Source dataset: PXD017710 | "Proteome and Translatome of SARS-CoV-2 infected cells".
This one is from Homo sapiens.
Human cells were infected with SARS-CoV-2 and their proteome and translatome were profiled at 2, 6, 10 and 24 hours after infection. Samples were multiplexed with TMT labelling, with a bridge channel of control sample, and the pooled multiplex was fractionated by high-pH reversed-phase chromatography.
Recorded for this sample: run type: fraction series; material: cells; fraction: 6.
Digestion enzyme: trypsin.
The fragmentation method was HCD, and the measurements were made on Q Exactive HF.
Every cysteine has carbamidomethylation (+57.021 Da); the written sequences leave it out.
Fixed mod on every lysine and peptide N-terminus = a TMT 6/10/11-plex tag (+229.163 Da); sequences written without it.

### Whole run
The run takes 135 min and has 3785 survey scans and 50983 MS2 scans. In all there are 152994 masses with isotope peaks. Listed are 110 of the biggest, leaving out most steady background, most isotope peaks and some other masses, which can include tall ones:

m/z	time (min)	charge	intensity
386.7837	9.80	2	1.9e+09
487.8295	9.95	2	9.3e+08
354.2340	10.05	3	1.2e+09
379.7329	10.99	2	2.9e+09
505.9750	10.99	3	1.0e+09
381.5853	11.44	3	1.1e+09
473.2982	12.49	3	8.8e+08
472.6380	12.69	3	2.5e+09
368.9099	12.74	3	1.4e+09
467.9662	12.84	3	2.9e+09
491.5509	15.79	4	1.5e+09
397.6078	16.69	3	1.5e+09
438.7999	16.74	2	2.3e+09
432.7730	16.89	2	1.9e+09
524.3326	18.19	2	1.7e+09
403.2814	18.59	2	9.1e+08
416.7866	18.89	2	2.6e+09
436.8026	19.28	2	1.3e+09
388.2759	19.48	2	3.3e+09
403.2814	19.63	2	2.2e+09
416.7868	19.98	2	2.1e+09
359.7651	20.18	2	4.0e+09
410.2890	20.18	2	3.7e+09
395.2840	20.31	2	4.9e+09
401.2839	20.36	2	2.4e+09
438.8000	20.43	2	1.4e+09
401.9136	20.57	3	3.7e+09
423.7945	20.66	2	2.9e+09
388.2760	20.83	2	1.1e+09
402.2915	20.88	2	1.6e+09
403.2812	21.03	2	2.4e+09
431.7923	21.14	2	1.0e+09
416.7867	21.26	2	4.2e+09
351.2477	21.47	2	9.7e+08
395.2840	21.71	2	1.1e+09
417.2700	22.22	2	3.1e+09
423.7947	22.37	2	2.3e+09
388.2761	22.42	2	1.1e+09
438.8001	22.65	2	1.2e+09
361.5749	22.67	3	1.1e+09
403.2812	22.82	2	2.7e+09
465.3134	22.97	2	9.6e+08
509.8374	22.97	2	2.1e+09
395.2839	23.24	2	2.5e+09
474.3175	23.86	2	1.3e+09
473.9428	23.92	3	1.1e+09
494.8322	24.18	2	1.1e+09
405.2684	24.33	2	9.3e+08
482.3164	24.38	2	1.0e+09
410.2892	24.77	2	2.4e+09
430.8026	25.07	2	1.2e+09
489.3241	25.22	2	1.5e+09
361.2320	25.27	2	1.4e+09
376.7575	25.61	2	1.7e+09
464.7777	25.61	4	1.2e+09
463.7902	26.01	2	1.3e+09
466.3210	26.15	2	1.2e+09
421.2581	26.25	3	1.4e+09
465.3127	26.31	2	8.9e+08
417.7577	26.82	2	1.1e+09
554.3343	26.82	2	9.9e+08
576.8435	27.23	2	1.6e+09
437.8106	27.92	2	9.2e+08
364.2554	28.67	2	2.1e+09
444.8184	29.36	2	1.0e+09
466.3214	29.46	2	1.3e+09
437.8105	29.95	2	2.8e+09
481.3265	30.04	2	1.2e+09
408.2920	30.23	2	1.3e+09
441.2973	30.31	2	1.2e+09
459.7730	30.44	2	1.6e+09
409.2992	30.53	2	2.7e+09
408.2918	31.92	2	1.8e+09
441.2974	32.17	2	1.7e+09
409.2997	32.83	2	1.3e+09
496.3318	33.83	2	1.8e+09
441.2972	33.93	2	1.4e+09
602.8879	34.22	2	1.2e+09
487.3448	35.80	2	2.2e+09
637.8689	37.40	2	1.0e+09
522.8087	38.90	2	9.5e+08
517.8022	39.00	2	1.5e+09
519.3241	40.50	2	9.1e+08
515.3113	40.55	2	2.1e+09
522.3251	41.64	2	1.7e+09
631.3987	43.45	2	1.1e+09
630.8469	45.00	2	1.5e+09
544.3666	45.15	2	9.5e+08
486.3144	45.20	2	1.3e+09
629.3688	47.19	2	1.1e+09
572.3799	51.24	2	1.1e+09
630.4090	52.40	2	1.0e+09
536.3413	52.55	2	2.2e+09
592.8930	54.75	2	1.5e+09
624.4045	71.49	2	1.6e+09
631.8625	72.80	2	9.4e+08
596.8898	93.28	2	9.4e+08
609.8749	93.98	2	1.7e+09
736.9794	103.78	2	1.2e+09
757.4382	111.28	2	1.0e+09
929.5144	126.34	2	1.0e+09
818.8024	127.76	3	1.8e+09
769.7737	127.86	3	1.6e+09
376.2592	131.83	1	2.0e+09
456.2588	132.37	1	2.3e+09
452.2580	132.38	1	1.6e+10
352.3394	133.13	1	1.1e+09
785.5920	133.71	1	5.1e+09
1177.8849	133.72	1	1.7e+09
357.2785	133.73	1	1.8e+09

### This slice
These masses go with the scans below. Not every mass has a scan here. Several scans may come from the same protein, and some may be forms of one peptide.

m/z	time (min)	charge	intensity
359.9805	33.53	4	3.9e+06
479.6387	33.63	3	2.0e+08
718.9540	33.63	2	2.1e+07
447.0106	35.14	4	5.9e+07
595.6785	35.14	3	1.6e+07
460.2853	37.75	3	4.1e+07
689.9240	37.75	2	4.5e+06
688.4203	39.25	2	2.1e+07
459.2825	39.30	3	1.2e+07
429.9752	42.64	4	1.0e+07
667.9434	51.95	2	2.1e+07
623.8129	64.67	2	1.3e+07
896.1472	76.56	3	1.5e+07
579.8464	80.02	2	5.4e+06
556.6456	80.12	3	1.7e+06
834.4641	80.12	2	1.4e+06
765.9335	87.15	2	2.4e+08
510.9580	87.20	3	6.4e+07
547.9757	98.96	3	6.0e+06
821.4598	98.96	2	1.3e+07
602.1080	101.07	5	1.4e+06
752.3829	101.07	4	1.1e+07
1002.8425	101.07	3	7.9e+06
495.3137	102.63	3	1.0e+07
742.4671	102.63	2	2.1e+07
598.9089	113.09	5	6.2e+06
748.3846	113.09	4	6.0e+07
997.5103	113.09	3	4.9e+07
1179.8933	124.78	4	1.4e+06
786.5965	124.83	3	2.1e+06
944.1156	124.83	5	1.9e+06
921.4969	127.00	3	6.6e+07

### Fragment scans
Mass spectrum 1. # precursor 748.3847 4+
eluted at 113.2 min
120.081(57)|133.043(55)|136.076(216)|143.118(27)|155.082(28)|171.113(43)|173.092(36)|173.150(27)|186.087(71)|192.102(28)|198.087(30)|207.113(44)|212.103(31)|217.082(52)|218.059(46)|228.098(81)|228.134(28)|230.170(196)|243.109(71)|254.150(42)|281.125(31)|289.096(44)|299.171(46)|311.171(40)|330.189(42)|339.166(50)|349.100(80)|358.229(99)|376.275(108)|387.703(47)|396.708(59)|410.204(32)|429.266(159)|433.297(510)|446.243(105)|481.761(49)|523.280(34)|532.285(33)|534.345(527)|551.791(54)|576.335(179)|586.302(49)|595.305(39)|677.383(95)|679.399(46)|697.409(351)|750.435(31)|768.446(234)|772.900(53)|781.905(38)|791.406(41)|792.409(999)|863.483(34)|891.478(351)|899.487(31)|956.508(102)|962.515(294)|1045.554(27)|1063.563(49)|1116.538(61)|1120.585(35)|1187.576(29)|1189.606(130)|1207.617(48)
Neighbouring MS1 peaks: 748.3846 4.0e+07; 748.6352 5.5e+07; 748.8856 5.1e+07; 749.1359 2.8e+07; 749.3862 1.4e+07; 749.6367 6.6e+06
Likeliest peptide: QAFTDVATGSLGQGLGAACGMAYTGK, confident, 99%
Ion assignments: 376.275 -> y1, 433.297 -> y2, 534.345 -> y3, 697.409 -> y4, 768.446 -> y5, 899.487 -> y6, 956.508 -> y7, 1116.538 -> y8, 1187.576 -> y9, 358.229 -> b1, 429.266 -> b2, 576.335 -> b3, 677.383 -> b4, 792.409 -> b5, 891.478 -> b6, 962.515 -> b7, 1063.563 -> b8, 1120.585 -> b9, 1207.617 -> b10, 679.399 -> y4-H2O, 750.435 -> y5-H2O, 1045.554 -> b8-H2O, 1189.606 -> b10-H2O, 863.483 -> a6, 143.118 -> int VA-CO, 155.082 -> int AT-H2O, 171.113 -> int VA, 173.092 -> int AT, 186.087 -> int GQ, 217.082 -> int TD, 218.059 -> int CG, 228.134 -> int GLG, 243.109 -> int GQG, 289.096 -> int ACG, 299.171 -> int LGQ, 349.100 -> int CGM, 120.081 -> F immonium, 133.043 -> C(cam) immonium, 136.076 -> Y immonium, 230.170 -> cleaved tag

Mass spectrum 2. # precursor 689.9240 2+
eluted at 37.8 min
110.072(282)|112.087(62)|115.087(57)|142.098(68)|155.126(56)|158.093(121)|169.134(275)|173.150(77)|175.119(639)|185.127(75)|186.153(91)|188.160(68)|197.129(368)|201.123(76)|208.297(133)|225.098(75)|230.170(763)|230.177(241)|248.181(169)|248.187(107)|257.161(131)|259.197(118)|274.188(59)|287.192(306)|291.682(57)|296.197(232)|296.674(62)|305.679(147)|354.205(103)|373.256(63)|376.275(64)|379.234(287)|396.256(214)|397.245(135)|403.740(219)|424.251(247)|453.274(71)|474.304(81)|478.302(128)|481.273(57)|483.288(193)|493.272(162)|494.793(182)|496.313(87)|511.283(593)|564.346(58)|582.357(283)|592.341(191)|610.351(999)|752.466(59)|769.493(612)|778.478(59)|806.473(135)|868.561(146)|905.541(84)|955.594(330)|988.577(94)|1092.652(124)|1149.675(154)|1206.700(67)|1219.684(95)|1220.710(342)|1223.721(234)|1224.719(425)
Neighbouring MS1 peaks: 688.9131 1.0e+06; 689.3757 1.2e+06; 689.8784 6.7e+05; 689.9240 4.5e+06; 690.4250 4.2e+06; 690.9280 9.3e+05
Likeliest peptide: GHSVPVVTVVR, confident, 99%
Ion assignments: 175.119 -> y1, 274.188 -> y2, 373.256 -> y3, 474.304 -> y4, 769.493 -> y7, 868.561 -> y8, 955.594 -> y9, 478.302 -> y9++, 1092.652 -> y10, 287.192 -> b1, 424.251 -> b2, 511.283 -> b3, 610.351 -> b4, 354.205 -> b5++, 806.473 -> b6, 403.740 -> b6++, 905.541 -> b7, 453.274 -> b7++, 158.093 -> y1-NH3, 257.161 -> y2-NH3, 752.466 -> y7-NH3, 493.272 -> b3-H2O, 592.341 -> b4-H2O, 988.577 -> b8-H2O, 494.793 -> b8-H2O++, 259.197 -> a1, 396.256 -> a2, 483.288 -> a3, 582.357 -> a4, 778.478 -> a6, 169.134 -> int VP-CO, 197.129 -> int VP, 201.123 -> int VT, 225.098 -> int HS, 296.197 -> int VPV, 397.245 -> int PVVT, 496.313 -> int PVVTV, 110.072 -> H immonium, 112.087 -> R-NH3 immonium, 230.170 -> cleaved tag

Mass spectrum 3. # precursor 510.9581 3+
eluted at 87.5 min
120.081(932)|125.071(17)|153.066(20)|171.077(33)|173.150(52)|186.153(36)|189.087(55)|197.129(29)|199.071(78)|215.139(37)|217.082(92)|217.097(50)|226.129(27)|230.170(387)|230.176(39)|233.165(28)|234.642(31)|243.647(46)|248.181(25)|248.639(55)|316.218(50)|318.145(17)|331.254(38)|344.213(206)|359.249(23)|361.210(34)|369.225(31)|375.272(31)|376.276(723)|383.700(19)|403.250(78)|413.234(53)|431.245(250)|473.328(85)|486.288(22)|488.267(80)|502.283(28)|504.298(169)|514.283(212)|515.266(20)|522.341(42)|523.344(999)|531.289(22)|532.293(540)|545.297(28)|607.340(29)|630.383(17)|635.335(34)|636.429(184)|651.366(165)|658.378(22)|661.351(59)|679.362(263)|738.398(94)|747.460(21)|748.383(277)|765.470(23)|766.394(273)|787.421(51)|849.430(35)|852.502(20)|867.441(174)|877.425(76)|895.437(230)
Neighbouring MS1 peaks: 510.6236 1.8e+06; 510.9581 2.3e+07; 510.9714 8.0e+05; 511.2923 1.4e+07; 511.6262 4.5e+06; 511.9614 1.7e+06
Likeliest peptide: NSTFSEIFK, confident, 99%
Ion assignments: 376.276 -> y1, 523.344 -> y2, 636.429 -> y3, 765.470 -> y4, 852.502 -> y5, 344.213 -> b1, 431.245 -> b2, 532.293 -> b3, 679.362 -> b4, 766.394 -> b5, 895.437 -> b6, 359.249 -> y1-NH3, 747.460 -> y4-H2O, 413.234 -> b2-H2O, 514.283 -> b3-H2O, 515.266 -> b3-NH3, 661.351 -> b4-H2O, 748.383 -> b5-H2O, 877.425 -> b6-H2O, 316.218 -> a1, 403.250 -> a2, 504.298 -> a3, 651.366 -> a4, 738.398 -> a5, 867.441 -> a6, 171.077 -> int ST-H2O, 189.087 -> int ST, 199.071 -> int SE-H2O, 217.082 -> int SE, 120.081 -> F immonium, 230.170 -> cleaved tag

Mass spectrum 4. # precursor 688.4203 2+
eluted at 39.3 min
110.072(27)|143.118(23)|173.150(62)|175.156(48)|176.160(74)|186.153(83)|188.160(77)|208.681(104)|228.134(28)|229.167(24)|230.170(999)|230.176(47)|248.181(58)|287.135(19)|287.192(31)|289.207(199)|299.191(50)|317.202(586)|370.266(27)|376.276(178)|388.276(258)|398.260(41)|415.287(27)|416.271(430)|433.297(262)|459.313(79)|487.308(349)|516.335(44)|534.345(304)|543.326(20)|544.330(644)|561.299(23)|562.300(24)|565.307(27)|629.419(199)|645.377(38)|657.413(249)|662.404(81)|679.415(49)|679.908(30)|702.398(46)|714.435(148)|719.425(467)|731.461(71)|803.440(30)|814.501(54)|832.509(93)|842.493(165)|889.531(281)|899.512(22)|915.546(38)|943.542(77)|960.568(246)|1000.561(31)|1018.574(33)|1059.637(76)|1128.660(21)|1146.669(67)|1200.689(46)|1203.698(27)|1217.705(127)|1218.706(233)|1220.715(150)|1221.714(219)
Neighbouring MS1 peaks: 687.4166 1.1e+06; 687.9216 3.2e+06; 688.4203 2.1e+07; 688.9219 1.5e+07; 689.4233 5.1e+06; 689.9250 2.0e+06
Likeliest peptide: SVAGIGQTGK, confident, 99%
Ion assignments: 376.276 -> y1, 433.297 -> y2, 534.345 -> y3, 662.404 -> y4, 719.425 -> y5, 832.509 -> y6, 889.531 -> y7, 960.568 -> y8, 1059.637 -> y9, 317.202 -> b1, 416.271 -> b2, 487.308 -> b3, 544.330 -> b4, 657.413 -> b5, 714.435 -> b6, 842.493 -> b7, 943.542 -> b8, 1000.561 -> b9, 415.287 -> y2-H2O, 516.335 -> y3-H2O, 645.377 -> y4-NH3, 702.398 -> y5-NH3, 814.501 -> y6-H2O, 398.260 -> b2-H2O, 289.207 -> a1, 388.276 -> a2, 459.313 -> a3, 629.419 -> a5, 915.546 -> a8, 679.415 -> parent-H2O++, 679.908 -> parent-NH3++, 228.134 -> int VAG, 287.135 -> int GQT, 230.170 -> cleaved tag

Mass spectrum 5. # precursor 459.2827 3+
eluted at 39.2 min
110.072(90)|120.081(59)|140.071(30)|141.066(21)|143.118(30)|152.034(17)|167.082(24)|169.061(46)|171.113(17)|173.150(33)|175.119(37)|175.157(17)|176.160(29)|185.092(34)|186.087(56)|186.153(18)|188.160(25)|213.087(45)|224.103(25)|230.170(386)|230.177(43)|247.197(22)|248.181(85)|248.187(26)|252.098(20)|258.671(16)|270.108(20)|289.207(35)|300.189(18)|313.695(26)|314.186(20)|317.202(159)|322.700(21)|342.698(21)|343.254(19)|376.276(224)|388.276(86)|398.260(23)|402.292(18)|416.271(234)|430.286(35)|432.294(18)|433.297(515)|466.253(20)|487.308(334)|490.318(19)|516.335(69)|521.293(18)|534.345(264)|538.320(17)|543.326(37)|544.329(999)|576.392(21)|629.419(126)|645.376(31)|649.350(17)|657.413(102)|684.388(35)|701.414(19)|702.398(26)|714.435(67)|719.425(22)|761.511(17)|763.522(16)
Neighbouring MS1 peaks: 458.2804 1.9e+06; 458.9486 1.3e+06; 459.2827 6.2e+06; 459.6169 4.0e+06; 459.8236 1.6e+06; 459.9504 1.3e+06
The same neutral mass as scan 4, in a different charge state and at about the same time. Recurring here: that scan's b3, b4, b5, b6, y1, y2, y3 and y5.
Likeliest peptide: SVAGIGQTGK, confident, 99%
Ion assignments: 376.276 -> y1, 433.297 -> y2, 534.345 -> y3, 719.425 -> y5, 317.202 -> b1, 416.271 -> b2, 487.308 -> b3, 544.329 -> b4, 657.413 -> b5, 714.435 -> b6, 516.335 -> y3-H2O, 258.671 -> y3-H2O++, 645.376 -> y4-NH3, 322.700 -> y4-H2O++, 701.414 -> y5-H2O, 702.398 -> y5-NH3, 398.260 -> b2-H2O, 289.207 -> a1, 388.276 -> a2, 629.419 -> a5, 143.118 -> int VA-CO, 171.113 -> int VA, 186.087 -> int GQ, 230.170 -> cleaved tag

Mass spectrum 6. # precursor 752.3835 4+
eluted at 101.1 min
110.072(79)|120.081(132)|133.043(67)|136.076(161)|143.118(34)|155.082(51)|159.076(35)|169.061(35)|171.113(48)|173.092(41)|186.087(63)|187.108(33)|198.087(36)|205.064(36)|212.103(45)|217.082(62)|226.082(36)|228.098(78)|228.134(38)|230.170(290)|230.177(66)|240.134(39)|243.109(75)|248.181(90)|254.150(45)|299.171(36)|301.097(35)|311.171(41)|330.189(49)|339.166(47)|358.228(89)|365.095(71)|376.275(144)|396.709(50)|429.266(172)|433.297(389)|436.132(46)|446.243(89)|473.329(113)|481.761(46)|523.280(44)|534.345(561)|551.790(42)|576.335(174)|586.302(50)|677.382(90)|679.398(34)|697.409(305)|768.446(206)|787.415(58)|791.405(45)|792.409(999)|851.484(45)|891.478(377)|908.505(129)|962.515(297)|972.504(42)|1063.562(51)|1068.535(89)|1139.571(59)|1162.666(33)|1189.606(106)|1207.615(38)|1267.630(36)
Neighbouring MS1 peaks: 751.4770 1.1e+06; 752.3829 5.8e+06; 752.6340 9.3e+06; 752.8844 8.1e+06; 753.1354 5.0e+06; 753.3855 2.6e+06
Against scan 1, this peptide measures about 16.00 Da heavier. Recurring here: scan 1's b7, b8, b10, y1, y2, y3, y4 and y5. Shifted by that mass: that scan's y7 to 972.504.
Likeliest peptide: QAFTDVATGSLGQGLGAACGM(+15.99)AYTGK, confident, 99%
Ion assignments: 376.275 -> y1, 433.297 -> y2, 534.345 -> y3, 697.409 -> y4, 768.446 -> y5, 972.504 -> y7, 358.228 -> b1, 429.266 -> b2, 576.335 -> b3, 677.382 -> b4, 792.409 -> b5, 891.478 -> b6, 962.515 -> b7, 1063.562 -> b8, 1207.615 -> b10, 679.398 -> y4-H2O, 851.484 -> y6-CH4SO, 908.505 -> y7-CH4SO, 1068.535 -> y8-CH4SO, 1139.571 -> y9-CH4SO, 1267.630 -> y11-CH4SO, 1189.606 -> b10-H2O, 143.118 -> int VA-CO, 155.082 -> int AT-H2O, 159.076 -> int TG, 171.113 -> int VA, 173.092 -> int AT, 186.087 -> int GQ, 205.064 -> int GM(+15.99), 217.082 -> int TD, 228.134 -> int GLG, 243.109 -> int GQG, 299.171 -> int LGQ, 365.095 -> int CGM(+15.99), 436.132 -> int ACGM(+15.99), 120.081 -> F immonium, 133.043 -> C(cam) immonium, 136.076 -> Y immonium, 230.170 -> cleaved tag

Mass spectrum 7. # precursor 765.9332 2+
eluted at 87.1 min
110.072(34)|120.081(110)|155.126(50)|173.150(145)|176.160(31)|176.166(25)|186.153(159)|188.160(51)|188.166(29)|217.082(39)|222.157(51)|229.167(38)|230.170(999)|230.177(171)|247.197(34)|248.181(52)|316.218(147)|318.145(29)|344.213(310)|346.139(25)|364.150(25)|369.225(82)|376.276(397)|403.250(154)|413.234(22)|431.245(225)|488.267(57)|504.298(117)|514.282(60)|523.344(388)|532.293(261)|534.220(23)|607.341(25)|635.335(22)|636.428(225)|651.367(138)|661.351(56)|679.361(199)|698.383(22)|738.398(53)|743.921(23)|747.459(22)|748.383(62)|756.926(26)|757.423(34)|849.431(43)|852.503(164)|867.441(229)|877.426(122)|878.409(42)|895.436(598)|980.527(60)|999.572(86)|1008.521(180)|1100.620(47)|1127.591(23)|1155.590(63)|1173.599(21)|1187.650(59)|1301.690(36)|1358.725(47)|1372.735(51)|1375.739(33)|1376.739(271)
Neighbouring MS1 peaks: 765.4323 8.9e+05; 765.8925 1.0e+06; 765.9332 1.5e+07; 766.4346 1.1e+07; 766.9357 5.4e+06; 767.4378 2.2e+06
Same neutral mass as scan 3, in a different charge state and at about the same time. The peaks in common include that scan's b2, b3, b4, b6, y1, y2, y3 and y5.
Likeliest peptide: NSTFSEIFK, confident, 99%
Ion assignments: 376.276 -> y1, 523.344 -> y2, 636.428 -> y3, 852.503 -> y5, 999.572 -> y6, 1100.620 -> y7, 1187.650 -> y8, 344.213 -> b1, 431.245 -> b2, 532.293 -> b3, 679.361 -> b4, 895.436 -> b6, 1008.521 -> b7, 1155.590 -> b8, 747.459 -> y4-H2O, 413.234 -> b2-H2O, 514.282 -> b3-H2O, 661.351 -> b4-H2O, 748.383 -> b5-H2O, 877.426 -> b6-H2O, 878.409 -> b6-NH3, 316.218 -> a1, 403.250 -> a2, 504.298 -> a3, 651.367 -> a4, 867.441 -> a6, 980.527 -> a7, 1127.591 -> a8, 756.926 -> parent-H2O++, 757.423 -> parent-NH3++, 217.082 -> int SE, 346.139 -> int FSE-H2O, 364.150 -> int FSE, 120.081 -> F immonium, 230.170 -> cleaved tag

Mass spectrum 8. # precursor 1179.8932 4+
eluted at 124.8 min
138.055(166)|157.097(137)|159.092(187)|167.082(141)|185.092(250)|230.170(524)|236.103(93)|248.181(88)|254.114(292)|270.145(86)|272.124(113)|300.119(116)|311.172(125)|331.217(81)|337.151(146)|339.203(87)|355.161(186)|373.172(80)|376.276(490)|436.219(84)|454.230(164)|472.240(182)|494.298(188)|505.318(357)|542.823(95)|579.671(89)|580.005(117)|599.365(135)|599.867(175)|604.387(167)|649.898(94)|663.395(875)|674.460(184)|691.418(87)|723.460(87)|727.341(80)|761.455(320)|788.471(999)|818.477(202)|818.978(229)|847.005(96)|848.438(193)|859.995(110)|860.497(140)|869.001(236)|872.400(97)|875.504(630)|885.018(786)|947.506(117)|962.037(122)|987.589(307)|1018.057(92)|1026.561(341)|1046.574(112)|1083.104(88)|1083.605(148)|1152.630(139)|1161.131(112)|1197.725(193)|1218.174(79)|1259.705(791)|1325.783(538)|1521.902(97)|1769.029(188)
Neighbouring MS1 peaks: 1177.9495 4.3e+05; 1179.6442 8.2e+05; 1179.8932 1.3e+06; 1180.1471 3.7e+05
Likeliest peptide: SKPSEPIQPVNTWEISSLPSSTVTSETLPSSLSPSVEK as its M+3 isotope, probable, 90%
Ion assignments: 376.276 -> y1, 505.318 -> y2, 604.387 -> y3, 691.418 -> y4, 788.471 -> y5, 875.504 -> y6, 1259.705 -> y10, 674.460 -> b2, 987.589 -> b5, 494.298 -> b5++, 542.823 -> b6++, 1197.725 -> b7, 599.365 -> b7++, 1325.783 -> b8, 663.395 -> b8++, 1521.902 -> b10, 761.455 -> b10++, 818.477 -> b11++, 869.001 -> b12++, 962.037 -> b13++, 1026.561 -> b14++, 1083.104 -> b15++, 859.995 -> b12-H2O++, 1018.057 -> b14-NH3++, 1161.131 -> b17-H2O++, 1218.174 -> b18-NH3++, 157.097 -> int PS-CO, 167.082 -> int PS-H2O, 185.092 -> int PS, 254.114 -> int PSS-H2O, 272.124 -> int PSS, 311.172 -> int PVN, 339.203 -> int PIQ, 373.172 -> int PSST, 472.240 -> int PSSTV, 727.341 -> int PVNTWE, 159.092 -> W immonium, 230.170 -> cleaved tag, 599.867 -> b7++ iso1, 818.978 -> b11++ iso1, 860.497 -> b12-H2O++ iso1, 1083.605 -> b15++ iso1

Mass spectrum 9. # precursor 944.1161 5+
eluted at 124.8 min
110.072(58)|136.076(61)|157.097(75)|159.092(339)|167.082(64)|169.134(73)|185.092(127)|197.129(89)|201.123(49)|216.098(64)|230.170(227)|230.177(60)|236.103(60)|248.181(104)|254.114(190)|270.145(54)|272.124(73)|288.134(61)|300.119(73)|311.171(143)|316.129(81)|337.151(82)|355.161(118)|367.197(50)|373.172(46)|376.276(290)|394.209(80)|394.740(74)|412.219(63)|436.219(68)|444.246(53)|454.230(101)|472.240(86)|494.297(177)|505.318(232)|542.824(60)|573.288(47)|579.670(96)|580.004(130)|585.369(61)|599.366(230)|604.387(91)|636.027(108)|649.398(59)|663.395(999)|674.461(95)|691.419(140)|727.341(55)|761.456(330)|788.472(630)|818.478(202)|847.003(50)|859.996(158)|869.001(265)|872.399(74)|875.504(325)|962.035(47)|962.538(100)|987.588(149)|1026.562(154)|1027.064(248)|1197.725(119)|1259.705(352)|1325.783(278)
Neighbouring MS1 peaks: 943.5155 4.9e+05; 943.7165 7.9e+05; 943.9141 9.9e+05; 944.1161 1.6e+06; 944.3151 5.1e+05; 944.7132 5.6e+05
Likeliest peptide: SKPSEPIQPVNTWEISSLPSSTVTSETLPSSLSPSVEK as its M+3 isotope, probable, 90%
Ion assignments: 376.276 -> y1, 505.318 -> y2, 604.387 -> y3, 691.419 -> y4, 788.472 -> y5, 394.740 -> y5++, 875.504 -> y6, 1259.705 -> y10, 674.461 -> b2, 987.588 -> b5, 494.297 -> b5++, 542.824 -> b6++, 1197.725 -> b7, 599.366 -> b7++, 1325.783 -> b8, 663.395 -> b8++, 761.456 -> b10++, 818.478 -> b11++, 869.001 -> b12++, 962.035 -> b13++, 1026.562 -> b14++, 859.996 -> b12-H2O++, 157.097 -> int PS-CO, 167.082 -> int PS-H2O, 169.134 -> int PV-CO, 185.092 -> int PS, 197.129 -> int PV, 201.123 -> int IS, 216.098 -> int NT, 254.114 -> int PSS-H2O, 272.124 -> int PSS, 288.134 -> int TW, 311.171 -> int PVN, 316.129 -> int WE, 373.172 -> int PSST, 412.219 -> int PVNT, 472.240 -> int PSSTV, 573.288 -> int PSSTVT, 727.341 -> int PVNTWE, 159.092 -> W immonium, 230.170 -> cleaved tag, 962.538 -> b13++ iso1, 1027.064 -> b14++ iso1

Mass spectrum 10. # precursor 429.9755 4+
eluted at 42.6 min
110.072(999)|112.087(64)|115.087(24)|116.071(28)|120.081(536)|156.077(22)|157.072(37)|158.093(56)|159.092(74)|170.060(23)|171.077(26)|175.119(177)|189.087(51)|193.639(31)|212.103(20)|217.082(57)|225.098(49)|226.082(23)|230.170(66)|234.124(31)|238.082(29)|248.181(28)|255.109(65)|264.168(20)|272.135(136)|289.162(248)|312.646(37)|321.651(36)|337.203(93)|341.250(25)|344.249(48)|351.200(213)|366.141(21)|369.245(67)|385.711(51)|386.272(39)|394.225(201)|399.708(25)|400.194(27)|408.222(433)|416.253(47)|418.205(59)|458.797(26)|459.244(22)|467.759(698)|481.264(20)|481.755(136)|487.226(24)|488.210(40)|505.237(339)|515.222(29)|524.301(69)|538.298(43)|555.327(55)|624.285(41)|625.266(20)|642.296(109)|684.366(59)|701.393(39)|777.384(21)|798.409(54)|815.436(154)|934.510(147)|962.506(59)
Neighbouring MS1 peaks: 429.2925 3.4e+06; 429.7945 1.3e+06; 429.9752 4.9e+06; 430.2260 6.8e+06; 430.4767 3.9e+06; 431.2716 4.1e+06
Likeliest peptide: RWENFIHSENR, confident, 99%
Ion assignments: 175.119 -> y1, 289.162 -> y2, 418.205 -> y3, 505.237 -> y4, 642.296 -> y5, 321.651 -> y5++, 386.272 -> b1, 193.639 -> b1++, 701.393 -> b3, 351.200 -> b3++, 815.436 -> b4, 408.222 -> b4++, 962.506 -> b5, 481.755 -> b5++, 538.298 -> b6++, 158.093 -> y1-NH3, 272.135 -> y2-NH3, 400.194 -> y3-H2O, 487.226 -> y4-H2O, 488.210 -> y4-NH3, 624.285 -> y5-H2O, 625.266 -> y5-NH3, 312.646 -> y5-H2O++, 555.327 -> b2-NH3, 684.366 -> b3-NH3, 798.409 -> b4-NH3, 399.708 -> b4-NH3++, 934.510 -> a5, 189.087 -> int SE-CO, 217.082 -> int SE, 225.098 -> int HS, 110.072 -> H immonium, 112.087 -> R-NH3 immonium, 120.081 -> F immonium, 159.092 -> W immonium, 230.170 -> cleaved tag

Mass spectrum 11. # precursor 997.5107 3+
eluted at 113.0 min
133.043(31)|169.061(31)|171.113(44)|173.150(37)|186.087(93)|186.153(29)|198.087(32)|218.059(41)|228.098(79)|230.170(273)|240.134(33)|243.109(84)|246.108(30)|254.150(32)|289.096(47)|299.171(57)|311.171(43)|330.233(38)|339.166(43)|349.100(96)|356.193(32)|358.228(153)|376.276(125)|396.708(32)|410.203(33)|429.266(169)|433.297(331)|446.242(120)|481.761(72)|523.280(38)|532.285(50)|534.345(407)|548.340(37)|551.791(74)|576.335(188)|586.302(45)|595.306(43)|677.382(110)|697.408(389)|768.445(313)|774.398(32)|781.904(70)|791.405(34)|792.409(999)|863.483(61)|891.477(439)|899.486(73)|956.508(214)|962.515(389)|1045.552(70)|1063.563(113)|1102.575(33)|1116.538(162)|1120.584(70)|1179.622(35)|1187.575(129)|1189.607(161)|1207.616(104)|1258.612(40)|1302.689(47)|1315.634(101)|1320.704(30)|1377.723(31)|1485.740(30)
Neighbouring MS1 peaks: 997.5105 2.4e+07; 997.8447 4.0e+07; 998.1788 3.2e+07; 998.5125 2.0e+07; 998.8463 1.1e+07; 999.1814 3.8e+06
The same neutral mass as scan 1, in a different charge state and at about the same time. Recurring here: that scan's y2, y3, y4, y5, y6, y7, y8 and y9.
Likeliest peptide: QAFTDVATGSLGQGLGAACGMAYTGK, confident, 99%
Ion assignments: 376.276 -> y1, 433.297 -> y2, 534.345 -> y3, 697.408 -> y4, 768.445 -> y5, 899.486 -> y6, 956.508 -> y7, 1116.538 -> y8, 1187.575 -> y9, 1258.612 -> y10, 1315.634 -> y11, 1485.740 -> y13, 358.228 -> b1, 429.266 -> b2, 576.335 -> b3, 677.382 -> b4, 792.409 -> b5, 891.477 -> b6, 962.515 -> b7, 1063.563 -> b8, 1120.584 -> b9, 1207.616 -> b10, 1320.704 -> b11, 1377.723 -> b12, 774.398 -> b5-H2O, 1045.552 -> b8-H2O, 1102.575 -> b9-H2O, 1189.607 -> b10-H2O, 1302.689 -> b11-H2O, 330.233 -> a1, 548.340 -> a3, 863.483 -> a6, 1179.622 -> a10, 171.113 -> int VA, 186.087 -> int GQ, 218.059 -> int CG, 228.098 -> int TGS-H2O, 243.109 -> int GQG, 246.108 -> int TGS, 289.096 -> int ACG, 299.171 -> int LGQ, 349.100 -> int CGM, 356.193 -> int LGQG, 133.043 -> C(cam) immonium, 230.170 -> cleaved tag

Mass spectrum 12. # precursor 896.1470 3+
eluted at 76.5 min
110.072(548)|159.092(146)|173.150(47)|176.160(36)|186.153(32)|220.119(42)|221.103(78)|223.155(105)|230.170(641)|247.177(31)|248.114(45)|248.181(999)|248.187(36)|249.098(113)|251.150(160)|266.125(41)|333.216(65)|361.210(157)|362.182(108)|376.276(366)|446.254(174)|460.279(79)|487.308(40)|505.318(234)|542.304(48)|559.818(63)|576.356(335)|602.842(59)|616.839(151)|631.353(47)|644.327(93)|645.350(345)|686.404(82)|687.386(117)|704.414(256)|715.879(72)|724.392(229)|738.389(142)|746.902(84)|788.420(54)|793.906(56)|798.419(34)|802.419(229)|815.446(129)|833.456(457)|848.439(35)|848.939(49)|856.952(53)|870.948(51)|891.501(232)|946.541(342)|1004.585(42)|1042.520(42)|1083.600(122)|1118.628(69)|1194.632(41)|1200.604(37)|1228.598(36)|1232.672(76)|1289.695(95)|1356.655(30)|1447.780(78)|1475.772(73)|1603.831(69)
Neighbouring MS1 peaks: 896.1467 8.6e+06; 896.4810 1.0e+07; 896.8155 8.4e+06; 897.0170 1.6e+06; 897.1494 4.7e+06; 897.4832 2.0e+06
Likeliest peptide: no peptide assigned

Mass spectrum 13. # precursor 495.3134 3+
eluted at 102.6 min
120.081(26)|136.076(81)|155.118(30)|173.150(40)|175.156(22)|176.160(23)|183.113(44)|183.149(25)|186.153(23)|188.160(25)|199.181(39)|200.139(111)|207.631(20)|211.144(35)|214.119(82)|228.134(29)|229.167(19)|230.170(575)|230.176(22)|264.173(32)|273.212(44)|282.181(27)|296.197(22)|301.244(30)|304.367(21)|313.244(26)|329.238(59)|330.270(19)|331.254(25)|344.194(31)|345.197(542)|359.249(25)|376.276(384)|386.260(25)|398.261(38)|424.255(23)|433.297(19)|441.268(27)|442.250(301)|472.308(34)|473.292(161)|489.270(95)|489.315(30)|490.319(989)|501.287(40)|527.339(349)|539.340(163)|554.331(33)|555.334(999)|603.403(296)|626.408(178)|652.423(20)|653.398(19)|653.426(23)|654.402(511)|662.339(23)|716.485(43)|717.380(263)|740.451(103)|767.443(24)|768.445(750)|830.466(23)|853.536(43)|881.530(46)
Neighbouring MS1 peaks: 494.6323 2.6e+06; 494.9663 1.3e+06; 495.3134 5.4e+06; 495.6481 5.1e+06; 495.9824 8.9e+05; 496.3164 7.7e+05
Likeliest peptide: DPLVNLINK, confident, 99%
Ion assignments: 376.276 -> y1, 490.319 -> y2, 603.403 -> y3, 716.485 -> y4, 345.197 -> b1, 442.250 -> b2, 555.334 -> b3, 654.402 -> b4, 768.445 -> b5, 881.530 -> b6, 359.249 -> y1-NH3, 472.308 -> y2-H2O, 473.292 -> y2-NH3, 527.339 -> a3, 626.408 -> a4, 740.451 -> a5, 853.536 -> a6, 183.149 -> int PL-CO, 200.139 -> int NL-CO, 211.144 -> int PL, 214.119 -> int VN, 228.134 -> int NL, 424.255 -> int PLVN, 230.170 -> cleaved tag

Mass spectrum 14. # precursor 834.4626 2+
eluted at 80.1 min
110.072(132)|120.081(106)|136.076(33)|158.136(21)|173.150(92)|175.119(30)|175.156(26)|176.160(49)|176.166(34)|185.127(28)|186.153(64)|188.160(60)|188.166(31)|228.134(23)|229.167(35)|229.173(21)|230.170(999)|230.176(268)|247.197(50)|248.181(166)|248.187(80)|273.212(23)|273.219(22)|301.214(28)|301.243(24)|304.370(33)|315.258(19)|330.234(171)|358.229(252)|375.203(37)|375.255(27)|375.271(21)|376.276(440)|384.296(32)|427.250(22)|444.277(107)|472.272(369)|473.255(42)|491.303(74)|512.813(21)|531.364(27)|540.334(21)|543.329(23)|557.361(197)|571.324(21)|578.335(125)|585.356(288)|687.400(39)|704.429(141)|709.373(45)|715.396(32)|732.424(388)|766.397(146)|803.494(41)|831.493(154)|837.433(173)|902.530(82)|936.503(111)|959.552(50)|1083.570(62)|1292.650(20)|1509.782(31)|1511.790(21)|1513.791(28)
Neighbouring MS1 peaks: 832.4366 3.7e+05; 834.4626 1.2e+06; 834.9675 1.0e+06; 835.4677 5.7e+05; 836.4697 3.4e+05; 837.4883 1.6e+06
Likeliest peptide: QNLFVAGMSDK, confident, 99%
Ion assignments: 376.276 -> y1, 491.303 -> y2, 578.335 -> y3, 709.373 -> y4, 766.397 -> y5, 837.433 -> y6, 936.503 -> y7, 1083.570 -> y8, 358.229 -> b1, 472.272 -> b2, 585.356 -> b3, 732.424 -> b4, 831.493 -> b5, 902.530 -> b6, 959.552 -> b7, 1292.650 -> b10, 715.396 -> b4-NH3, 330.234 -> a1, 444.277 -> a2, 557.361 -> a3, 704.429 -> a4, 803.494 -> a5, 228.134 -> int NL, 375.203 -> int NLF, 120.081 -> F immonium, 230.170 -> cleaved tag

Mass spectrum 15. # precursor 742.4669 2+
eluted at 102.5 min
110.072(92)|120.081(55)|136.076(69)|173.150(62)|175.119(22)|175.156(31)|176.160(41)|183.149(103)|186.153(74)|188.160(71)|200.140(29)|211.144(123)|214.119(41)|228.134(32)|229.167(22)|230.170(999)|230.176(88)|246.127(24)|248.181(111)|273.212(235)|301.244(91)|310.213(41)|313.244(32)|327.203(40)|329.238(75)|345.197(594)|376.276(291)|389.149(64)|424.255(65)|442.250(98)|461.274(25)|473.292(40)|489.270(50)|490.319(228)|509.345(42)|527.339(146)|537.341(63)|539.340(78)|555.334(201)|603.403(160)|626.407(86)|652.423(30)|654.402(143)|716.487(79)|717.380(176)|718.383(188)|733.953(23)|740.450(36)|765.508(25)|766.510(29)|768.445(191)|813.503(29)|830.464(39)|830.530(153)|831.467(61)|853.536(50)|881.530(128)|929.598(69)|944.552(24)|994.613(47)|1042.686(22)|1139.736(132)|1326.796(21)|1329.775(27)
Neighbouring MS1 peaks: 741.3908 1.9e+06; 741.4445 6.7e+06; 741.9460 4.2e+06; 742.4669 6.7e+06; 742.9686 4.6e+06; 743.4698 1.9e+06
The same neutral mass as scan 13, at another charge and at about the same time. The peaks in common include scan 13's b3, b4, b5, b6, y1, y2, y3 and y4.
Likeliest peptide: DPLVNLINK, confident, 99%
Ion assignments: 376.276 -> y1, 490.319 -> y2, 603.403 -> y3, 716.487 -> y4, 830.530 -> y5, 929.598 -> y6, 1042.686 -> y7, 1139.736 -> y8, 345.197 -> b1, 442.250 -> b2, 555.334 -> b3, 654.402 -> b4, 768.445 -> b5, 881.530 -> b6, 994.613 -> b7, 473.292 -> y2-NH3, 813.503 -> y5-NH3, 527.339 -> a3, 626.407 -> a4, 740.450 -> a5, 853.536 -> a6, 733.953 -> parent-NH3++, 183.149 -> int PL-CO, 200.140 -> int NL-CO, 211.144 -> int PL, 214.119 -> int VN, 228.134 -> int NL, 310.213 -> int PLV, 327.203 -> int LVN, 424.255 -> int PLVN, 537.341 -> int PLVNL, 230.170 -> cleaved tag

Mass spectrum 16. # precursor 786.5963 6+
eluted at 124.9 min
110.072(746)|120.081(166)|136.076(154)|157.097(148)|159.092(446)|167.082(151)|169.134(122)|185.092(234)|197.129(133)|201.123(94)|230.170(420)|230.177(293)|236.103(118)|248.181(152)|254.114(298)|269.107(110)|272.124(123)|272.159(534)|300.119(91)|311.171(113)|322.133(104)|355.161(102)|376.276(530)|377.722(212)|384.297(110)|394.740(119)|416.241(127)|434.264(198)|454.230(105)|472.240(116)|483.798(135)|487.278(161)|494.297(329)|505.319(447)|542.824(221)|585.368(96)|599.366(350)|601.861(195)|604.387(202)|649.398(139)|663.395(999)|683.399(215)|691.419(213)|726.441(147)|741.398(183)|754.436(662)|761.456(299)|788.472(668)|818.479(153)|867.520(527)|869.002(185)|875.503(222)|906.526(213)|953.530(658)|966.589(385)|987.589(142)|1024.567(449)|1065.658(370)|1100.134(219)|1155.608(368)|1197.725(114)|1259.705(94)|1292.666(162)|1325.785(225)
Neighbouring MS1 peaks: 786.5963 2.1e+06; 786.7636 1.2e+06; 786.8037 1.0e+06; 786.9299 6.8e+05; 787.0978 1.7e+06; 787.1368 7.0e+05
Likeliest peptide: SKPSEPIQPVNTWEISSLPSSTVTSETLPSSLSPSVEK as its M+1 isotope, probable, 90%
Ion assignments: 376.276 -> y1, 505.319 -> y2, 604.387 -> y3, 691.419 -> y4, 788.472 -> y5, 394.740 -> y5++, 875.503 -> y6, 1259.705 -> y10, 987.589 -> b5, 494.297 -> b5++, 542.824 -> b6++, 1197.725 -> b7, 599.366 -> b7++, 1325.785 -> b8, 663.395 -> b8++, 761.456 -> b10++, 818.479 -> b11++, 869.002 -> b12++, 953.530 -> b13-NH3++, 157.097 -> int PS-CO, 167.082 -> int PS-H2O, 169.134 -> int PV-CO, 185.092 -> int PS, 197.129 -> int PV, 201.123 -> int IS, 254.114 -> int PSS-H2O, 272.124 -> int PSS, 311.171 -> int PVN, 472.240 -> int PSSTV, 159.092 -> W immonium, 230.170 -> cleaved tag

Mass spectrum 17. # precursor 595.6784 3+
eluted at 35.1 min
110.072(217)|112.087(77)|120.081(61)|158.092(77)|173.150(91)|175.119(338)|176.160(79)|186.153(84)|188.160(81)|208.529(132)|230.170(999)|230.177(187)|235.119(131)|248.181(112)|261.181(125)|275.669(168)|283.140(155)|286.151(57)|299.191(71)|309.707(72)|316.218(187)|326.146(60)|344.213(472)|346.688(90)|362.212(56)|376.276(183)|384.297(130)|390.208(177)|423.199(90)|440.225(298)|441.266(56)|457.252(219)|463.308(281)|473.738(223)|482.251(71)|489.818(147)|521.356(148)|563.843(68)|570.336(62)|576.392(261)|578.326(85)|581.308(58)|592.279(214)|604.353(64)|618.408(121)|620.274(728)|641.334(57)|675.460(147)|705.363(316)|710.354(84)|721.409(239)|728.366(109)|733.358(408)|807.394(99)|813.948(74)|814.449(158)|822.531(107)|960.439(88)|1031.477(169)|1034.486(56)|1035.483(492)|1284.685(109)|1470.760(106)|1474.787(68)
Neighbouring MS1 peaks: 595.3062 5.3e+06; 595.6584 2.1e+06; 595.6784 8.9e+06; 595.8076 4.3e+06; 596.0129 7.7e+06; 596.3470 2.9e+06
Likeliest peptide: NPHNDRFVLSK, confident, 99%
Ion assignments: 376.276 -> y1, 463.308 -> y2, 576.392 -> y3, 675.460 -> y4, 822.531 -> y5, 489.818 -> y6++, 604.353 -> y8++, 721.409 -> y10++, 344.213 -> b1, 441.266 -> b2, 578.326 -> b3, 346.688 -> b4++, 807.394 -> b5, 482.251 -> b6++, 473.738 -> b6-NH3++, 316.218 -> a1, 110.072 -> H immonium, 112.087 -> R-NH3 immonium, 120.081 -> F immonium, 230.170 -> cleaved tag

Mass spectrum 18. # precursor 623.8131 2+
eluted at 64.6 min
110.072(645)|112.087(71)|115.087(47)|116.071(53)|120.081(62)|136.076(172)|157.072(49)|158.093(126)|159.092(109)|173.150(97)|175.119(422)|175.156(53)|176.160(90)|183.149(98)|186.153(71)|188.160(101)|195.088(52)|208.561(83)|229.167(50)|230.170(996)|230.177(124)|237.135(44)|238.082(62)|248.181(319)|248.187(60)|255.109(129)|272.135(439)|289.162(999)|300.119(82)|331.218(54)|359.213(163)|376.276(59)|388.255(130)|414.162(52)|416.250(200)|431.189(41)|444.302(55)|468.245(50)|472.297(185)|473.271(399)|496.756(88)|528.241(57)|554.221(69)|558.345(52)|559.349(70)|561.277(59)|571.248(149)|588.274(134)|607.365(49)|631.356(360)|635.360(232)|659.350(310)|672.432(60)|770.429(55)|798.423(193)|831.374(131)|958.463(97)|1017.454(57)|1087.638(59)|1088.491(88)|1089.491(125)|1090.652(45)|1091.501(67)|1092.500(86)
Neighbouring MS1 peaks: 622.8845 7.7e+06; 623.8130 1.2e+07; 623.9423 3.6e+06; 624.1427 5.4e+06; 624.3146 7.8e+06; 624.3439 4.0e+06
Likeliest peptide: WGWPSDNR, confident, 98%
Ion assignments: 175.119 -> y1, 289.162 -> y2, 588.274 -> y5, 831.374 -> y7, 416.250 -> b1, 473.271 -> b2, 659.350 -> b3, 958.463 -> b6, 158.093 -> y1-NH3, 272.135 -> y2-NH3, 571.248 -> y5-NH3, 388.255 -> a1, 631.356 -> a3, 300.119 -> int PSD, 414.162 -> int PSDN, 112.087 -> R-NH3 immonium, 159.092 -> W immonium, 230.170 -> cleaved tag

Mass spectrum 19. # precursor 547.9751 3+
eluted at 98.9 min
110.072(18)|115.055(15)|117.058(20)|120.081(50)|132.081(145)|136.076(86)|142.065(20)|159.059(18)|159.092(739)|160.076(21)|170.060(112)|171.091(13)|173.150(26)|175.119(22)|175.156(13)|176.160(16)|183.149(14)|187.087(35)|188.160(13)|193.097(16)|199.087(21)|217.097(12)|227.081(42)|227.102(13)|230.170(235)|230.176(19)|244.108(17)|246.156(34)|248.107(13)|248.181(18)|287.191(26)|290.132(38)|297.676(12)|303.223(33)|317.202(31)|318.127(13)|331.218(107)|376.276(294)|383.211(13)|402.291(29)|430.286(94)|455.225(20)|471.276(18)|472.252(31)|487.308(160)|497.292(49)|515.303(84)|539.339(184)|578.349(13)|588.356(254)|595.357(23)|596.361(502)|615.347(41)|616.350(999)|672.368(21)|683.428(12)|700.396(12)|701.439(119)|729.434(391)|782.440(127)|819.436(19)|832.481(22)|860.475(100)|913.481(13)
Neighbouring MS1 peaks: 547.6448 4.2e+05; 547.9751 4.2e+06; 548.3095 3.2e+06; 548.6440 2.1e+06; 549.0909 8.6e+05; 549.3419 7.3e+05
Likeliest peptide: TVGEIMWGYK, confident, 99%
Ion assignments: 376.276 -> y1, 539.339 -> y2, 596.361 -> y3, 782.440 -> y4, 913.481 -> y5, 331.218 -> b1, 430.286 -> b2, 487.308 -> b3, 616.350 -> b4, 729.434 -> b5, 860.475 -> b6, 578.349 -> y3-H2O, 383.211 -> y4-NH3++, 303.223 -> a1, 402.291 -> a2, 588.356 -> a4, 701.439 -> a5, 832.481 -> a6, 244.108 -> int WG, 290.132 -> int MW-CO, 318.127 -> int MW, 136.076 -> Y immonium, 159.092 -> W immonium, 230.170 -> cleaved tag

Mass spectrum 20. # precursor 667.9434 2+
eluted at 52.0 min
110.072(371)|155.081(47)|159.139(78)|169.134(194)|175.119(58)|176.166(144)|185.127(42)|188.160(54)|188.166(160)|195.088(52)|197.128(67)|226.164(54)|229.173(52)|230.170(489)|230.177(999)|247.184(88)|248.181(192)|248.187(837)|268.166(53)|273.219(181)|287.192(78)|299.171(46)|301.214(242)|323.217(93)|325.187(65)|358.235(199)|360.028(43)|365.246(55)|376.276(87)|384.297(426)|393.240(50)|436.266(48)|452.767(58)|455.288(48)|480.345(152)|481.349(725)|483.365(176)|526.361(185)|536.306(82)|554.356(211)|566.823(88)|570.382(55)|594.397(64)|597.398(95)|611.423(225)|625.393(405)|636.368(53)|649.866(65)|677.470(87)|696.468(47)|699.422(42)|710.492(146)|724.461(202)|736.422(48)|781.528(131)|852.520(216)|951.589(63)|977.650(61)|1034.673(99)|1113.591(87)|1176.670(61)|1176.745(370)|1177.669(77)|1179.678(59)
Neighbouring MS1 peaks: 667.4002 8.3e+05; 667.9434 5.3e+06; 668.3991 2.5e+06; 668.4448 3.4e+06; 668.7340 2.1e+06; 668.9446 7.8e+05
Likeliest peptide: none found

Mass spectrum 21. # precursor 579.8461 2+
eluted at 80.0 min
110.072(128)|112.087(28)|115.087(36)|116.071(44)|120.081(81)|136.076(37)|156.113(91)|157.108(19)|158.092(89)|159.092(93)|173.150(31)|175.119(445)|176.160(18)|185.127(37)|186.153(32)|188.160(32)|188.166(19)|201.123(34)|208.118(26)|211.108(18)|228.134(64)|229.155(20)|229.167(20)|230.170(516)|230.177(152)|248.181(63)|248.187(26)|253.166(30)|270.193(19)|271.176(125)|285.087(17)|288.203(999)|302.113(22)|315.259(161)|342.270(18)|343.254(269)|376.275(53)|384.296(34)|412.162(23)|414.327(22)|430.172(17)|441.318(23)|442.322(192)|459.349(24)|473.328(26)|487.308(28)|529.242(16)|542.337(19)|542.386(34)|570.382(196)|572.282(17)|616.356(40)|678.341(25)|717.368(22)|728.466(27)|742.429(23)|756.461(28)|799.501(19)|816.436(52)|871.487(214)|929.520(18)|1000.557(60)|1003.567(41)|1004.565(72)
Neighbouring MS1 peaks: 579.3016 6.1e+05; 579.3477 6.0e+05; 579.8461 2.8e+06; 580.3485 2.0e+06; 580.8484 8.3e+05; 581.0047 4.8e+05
Likeliest peptide: IVQWDIR, confident, 99%
Ion assignments: 175.119 -> y1, 288.203 -> y2, 717.368 -> y5, 816.436 -> y6, 343.254 -> b1, 442.322 -> b2, 570.382 -> b3, 756.461 -> b4, 871.487 -> b5, 157.108 -> y1-H2O, 158.092 -> y1-NH3, 270.193 -> y2-H2O, 271.176 -> y2-NH3, 572.282 -> y4-NH3, 315.259 -> a1, 414.327 -> a2, 542.386 -> a3, 728.466 -> a4, 228.134 -> int VQ, 302.113 -> int WD, 430.172 -> int QWD, 529.242 -> int VQWD, 112.087 -> R-NH3 immonium, 159.092 -> W immonium, 230.170 -> cleaved tag

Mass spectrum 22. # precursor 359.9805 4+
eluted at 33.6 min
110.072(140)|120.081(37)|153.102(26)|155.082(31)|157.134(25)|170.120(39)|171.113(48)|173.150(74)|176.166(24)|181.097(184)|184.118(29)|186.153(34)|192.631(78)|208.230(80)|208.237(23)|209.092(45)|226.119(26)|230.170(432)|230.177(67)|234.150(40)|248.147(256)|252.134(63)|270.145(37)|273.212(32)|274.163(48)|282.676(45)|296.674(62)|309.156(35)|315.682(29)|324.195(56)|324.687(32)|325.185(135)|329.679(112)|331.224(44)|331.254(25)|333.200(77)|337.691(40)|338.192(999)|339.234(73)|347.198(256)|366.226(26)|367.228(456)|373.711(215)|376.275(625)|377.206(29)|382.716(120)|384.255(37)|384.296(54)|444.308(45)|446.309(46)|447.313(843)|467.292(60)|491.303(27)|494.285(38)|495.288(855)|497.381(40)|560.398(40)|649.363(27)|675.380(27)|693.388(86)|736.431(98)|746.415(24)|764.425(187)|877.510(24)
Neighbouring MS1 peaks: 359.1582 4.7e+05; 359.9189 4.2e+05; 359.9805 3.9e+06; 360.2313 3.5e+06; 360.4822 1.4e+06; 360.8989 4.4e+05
Likeliest peptide: HQPTAIIAK, confident, 99%
Ion assignments: 376.275 -> y1, 447.313 -> y2, 560.398 -> y3, 367.228 -> b1, 184.118 -> b1++, 495.288 -> b2, 248.147 -> b2++, 296.674 -> b3++, 693.388 -> b4, 347.198 -> b4++, 764.425 -> b5, 382.716 -> b5++, 877.510 -> b6, 675.380 -> b4-H2O, 338.192 -> b4-H2O++, 746.415 -> b5-H2O, 373.711 -> b5-H2O++, 339.234 -> a1, 467.292 -> a2, 736.431 -> a5, 226.119 -> int QP, 252.134 -> int PTA-H2O, 270.145 -> int PTA, 110.072 -> H immonium, 230.170 -> cleaved tag

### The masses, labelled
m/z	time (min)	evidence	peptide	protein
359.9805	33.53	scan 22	HQPTAIIAK	TKT
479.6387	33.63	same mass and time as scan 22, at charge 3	HQPTAIIAK	TKT
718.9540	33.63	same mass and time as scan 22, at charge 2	HQPTAIIAK	TKT
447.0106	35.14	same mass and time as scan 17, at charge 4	NPHNDRFVLSK	TKT
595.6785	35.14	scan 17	NPHNDRFVLSK	TKT
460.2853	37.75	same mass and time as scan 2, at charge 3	GHSVPVVTVVR	HTATIP2
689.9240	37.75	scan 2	GHSVPVVTVVR	HTATIP2
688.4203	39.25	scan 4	SVAGIGQTGK	SCARB1 (or a close relative)
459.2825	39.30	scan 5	SVAGIGQTGK	SCARB1 (or a close relative)
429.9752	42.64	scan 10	RWENFIHSENR	CSNK2A2
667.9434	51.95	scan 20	unknown	-
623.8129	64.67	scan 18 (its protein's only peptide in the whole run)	WGWPSDNR	RAMAC (or a close relative) (rests on one peptide)
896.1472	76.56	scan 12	unknown	-
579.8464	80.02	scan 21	IVQWDIR	CDC40
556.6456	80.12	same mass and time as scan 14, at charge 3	QNLFVAGMSDK	CDC40
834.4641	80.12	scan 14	QNLFVAGMSDK	CDC40
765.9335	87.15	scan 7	NSTFSEIFK	TKT
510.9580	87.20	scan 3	NSTFSEIFK	TKT
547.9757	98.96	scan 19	TVGEIMWGYK	SCARB1 (or a close relative)
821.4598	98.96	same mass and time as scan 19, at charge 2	TVGEIMWGYK	SCARB1 (or a close relative)
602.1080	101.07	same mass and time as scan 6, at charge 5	QAFTDVATGSLGQGLGAACGM(+15.99)AYTGK	TKT
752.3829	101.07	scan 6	QAFTDVATGSLGQGLGAACGM(+15.99)AYTGK	TKT
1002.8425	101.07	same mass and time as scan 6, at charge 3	QAFTDVATGSLGQGLGAACGM(+15.99)AYTGK	TKT
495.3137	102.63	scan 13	DPLVNLINK	SCARB1 (or a close relative)
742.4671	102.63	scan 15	DPLVNLINK	SCARB1 (or a close relative)
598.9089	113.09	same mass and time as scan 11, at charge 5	QAFTDVATGSLGQGLGAACGMAYTGK	TKT
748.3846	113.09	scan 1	QAFTDVATGSLGQGLGAACGMAYTGK	TKT
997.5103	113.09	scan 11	QAFTDVATGSLGQGLGAACGMAYTGK	TKT
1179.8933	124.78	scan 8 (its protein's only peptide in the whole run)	SKPSEPIQPVNTWEISSLPSSTVTSETLPSSLSPSVEK as its M+3 isotope	DLG1 (rests on one peptide)
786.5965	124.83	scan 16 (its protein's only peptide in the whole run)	SKPSEPIQPVNTWEISSLPSSTVTSETLPSSLSPSVEK as its M+1 isotope	DLG1 (rests on one peptide)
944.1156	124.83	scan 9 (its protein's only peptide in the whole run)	SKPSEPIQPVNTWEISSLPSSTVTSETLPSSLSPSVEK as its M+3 isotope	DLG1 (rests on one peptide)
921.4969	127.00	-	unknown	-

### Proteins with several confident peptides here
- Scans 1, 3, 6, 7, 11, 17 and 22: 4 peptides of Transketolase (TKT, P29401). These scans cover residues 65-75, 115-140, 233-241 and 344-352 of its 623 residues.
- Scans 4, 5, 13, 15 and 19: 3 peptides of Isoform 1 of Scavenger receptor class B member 1 (SCARB1, Q8WTV0-2). These scans cover residues 175-193 and 396-405 of its 509 residues. Each could also come from a close relative.
- Scans 14 and 21: 2 peptides of Pre-mRNA-processing factor 17 (CDC40, O60508). These scans cover residues 388-398 and 400-406 of its 579 residues.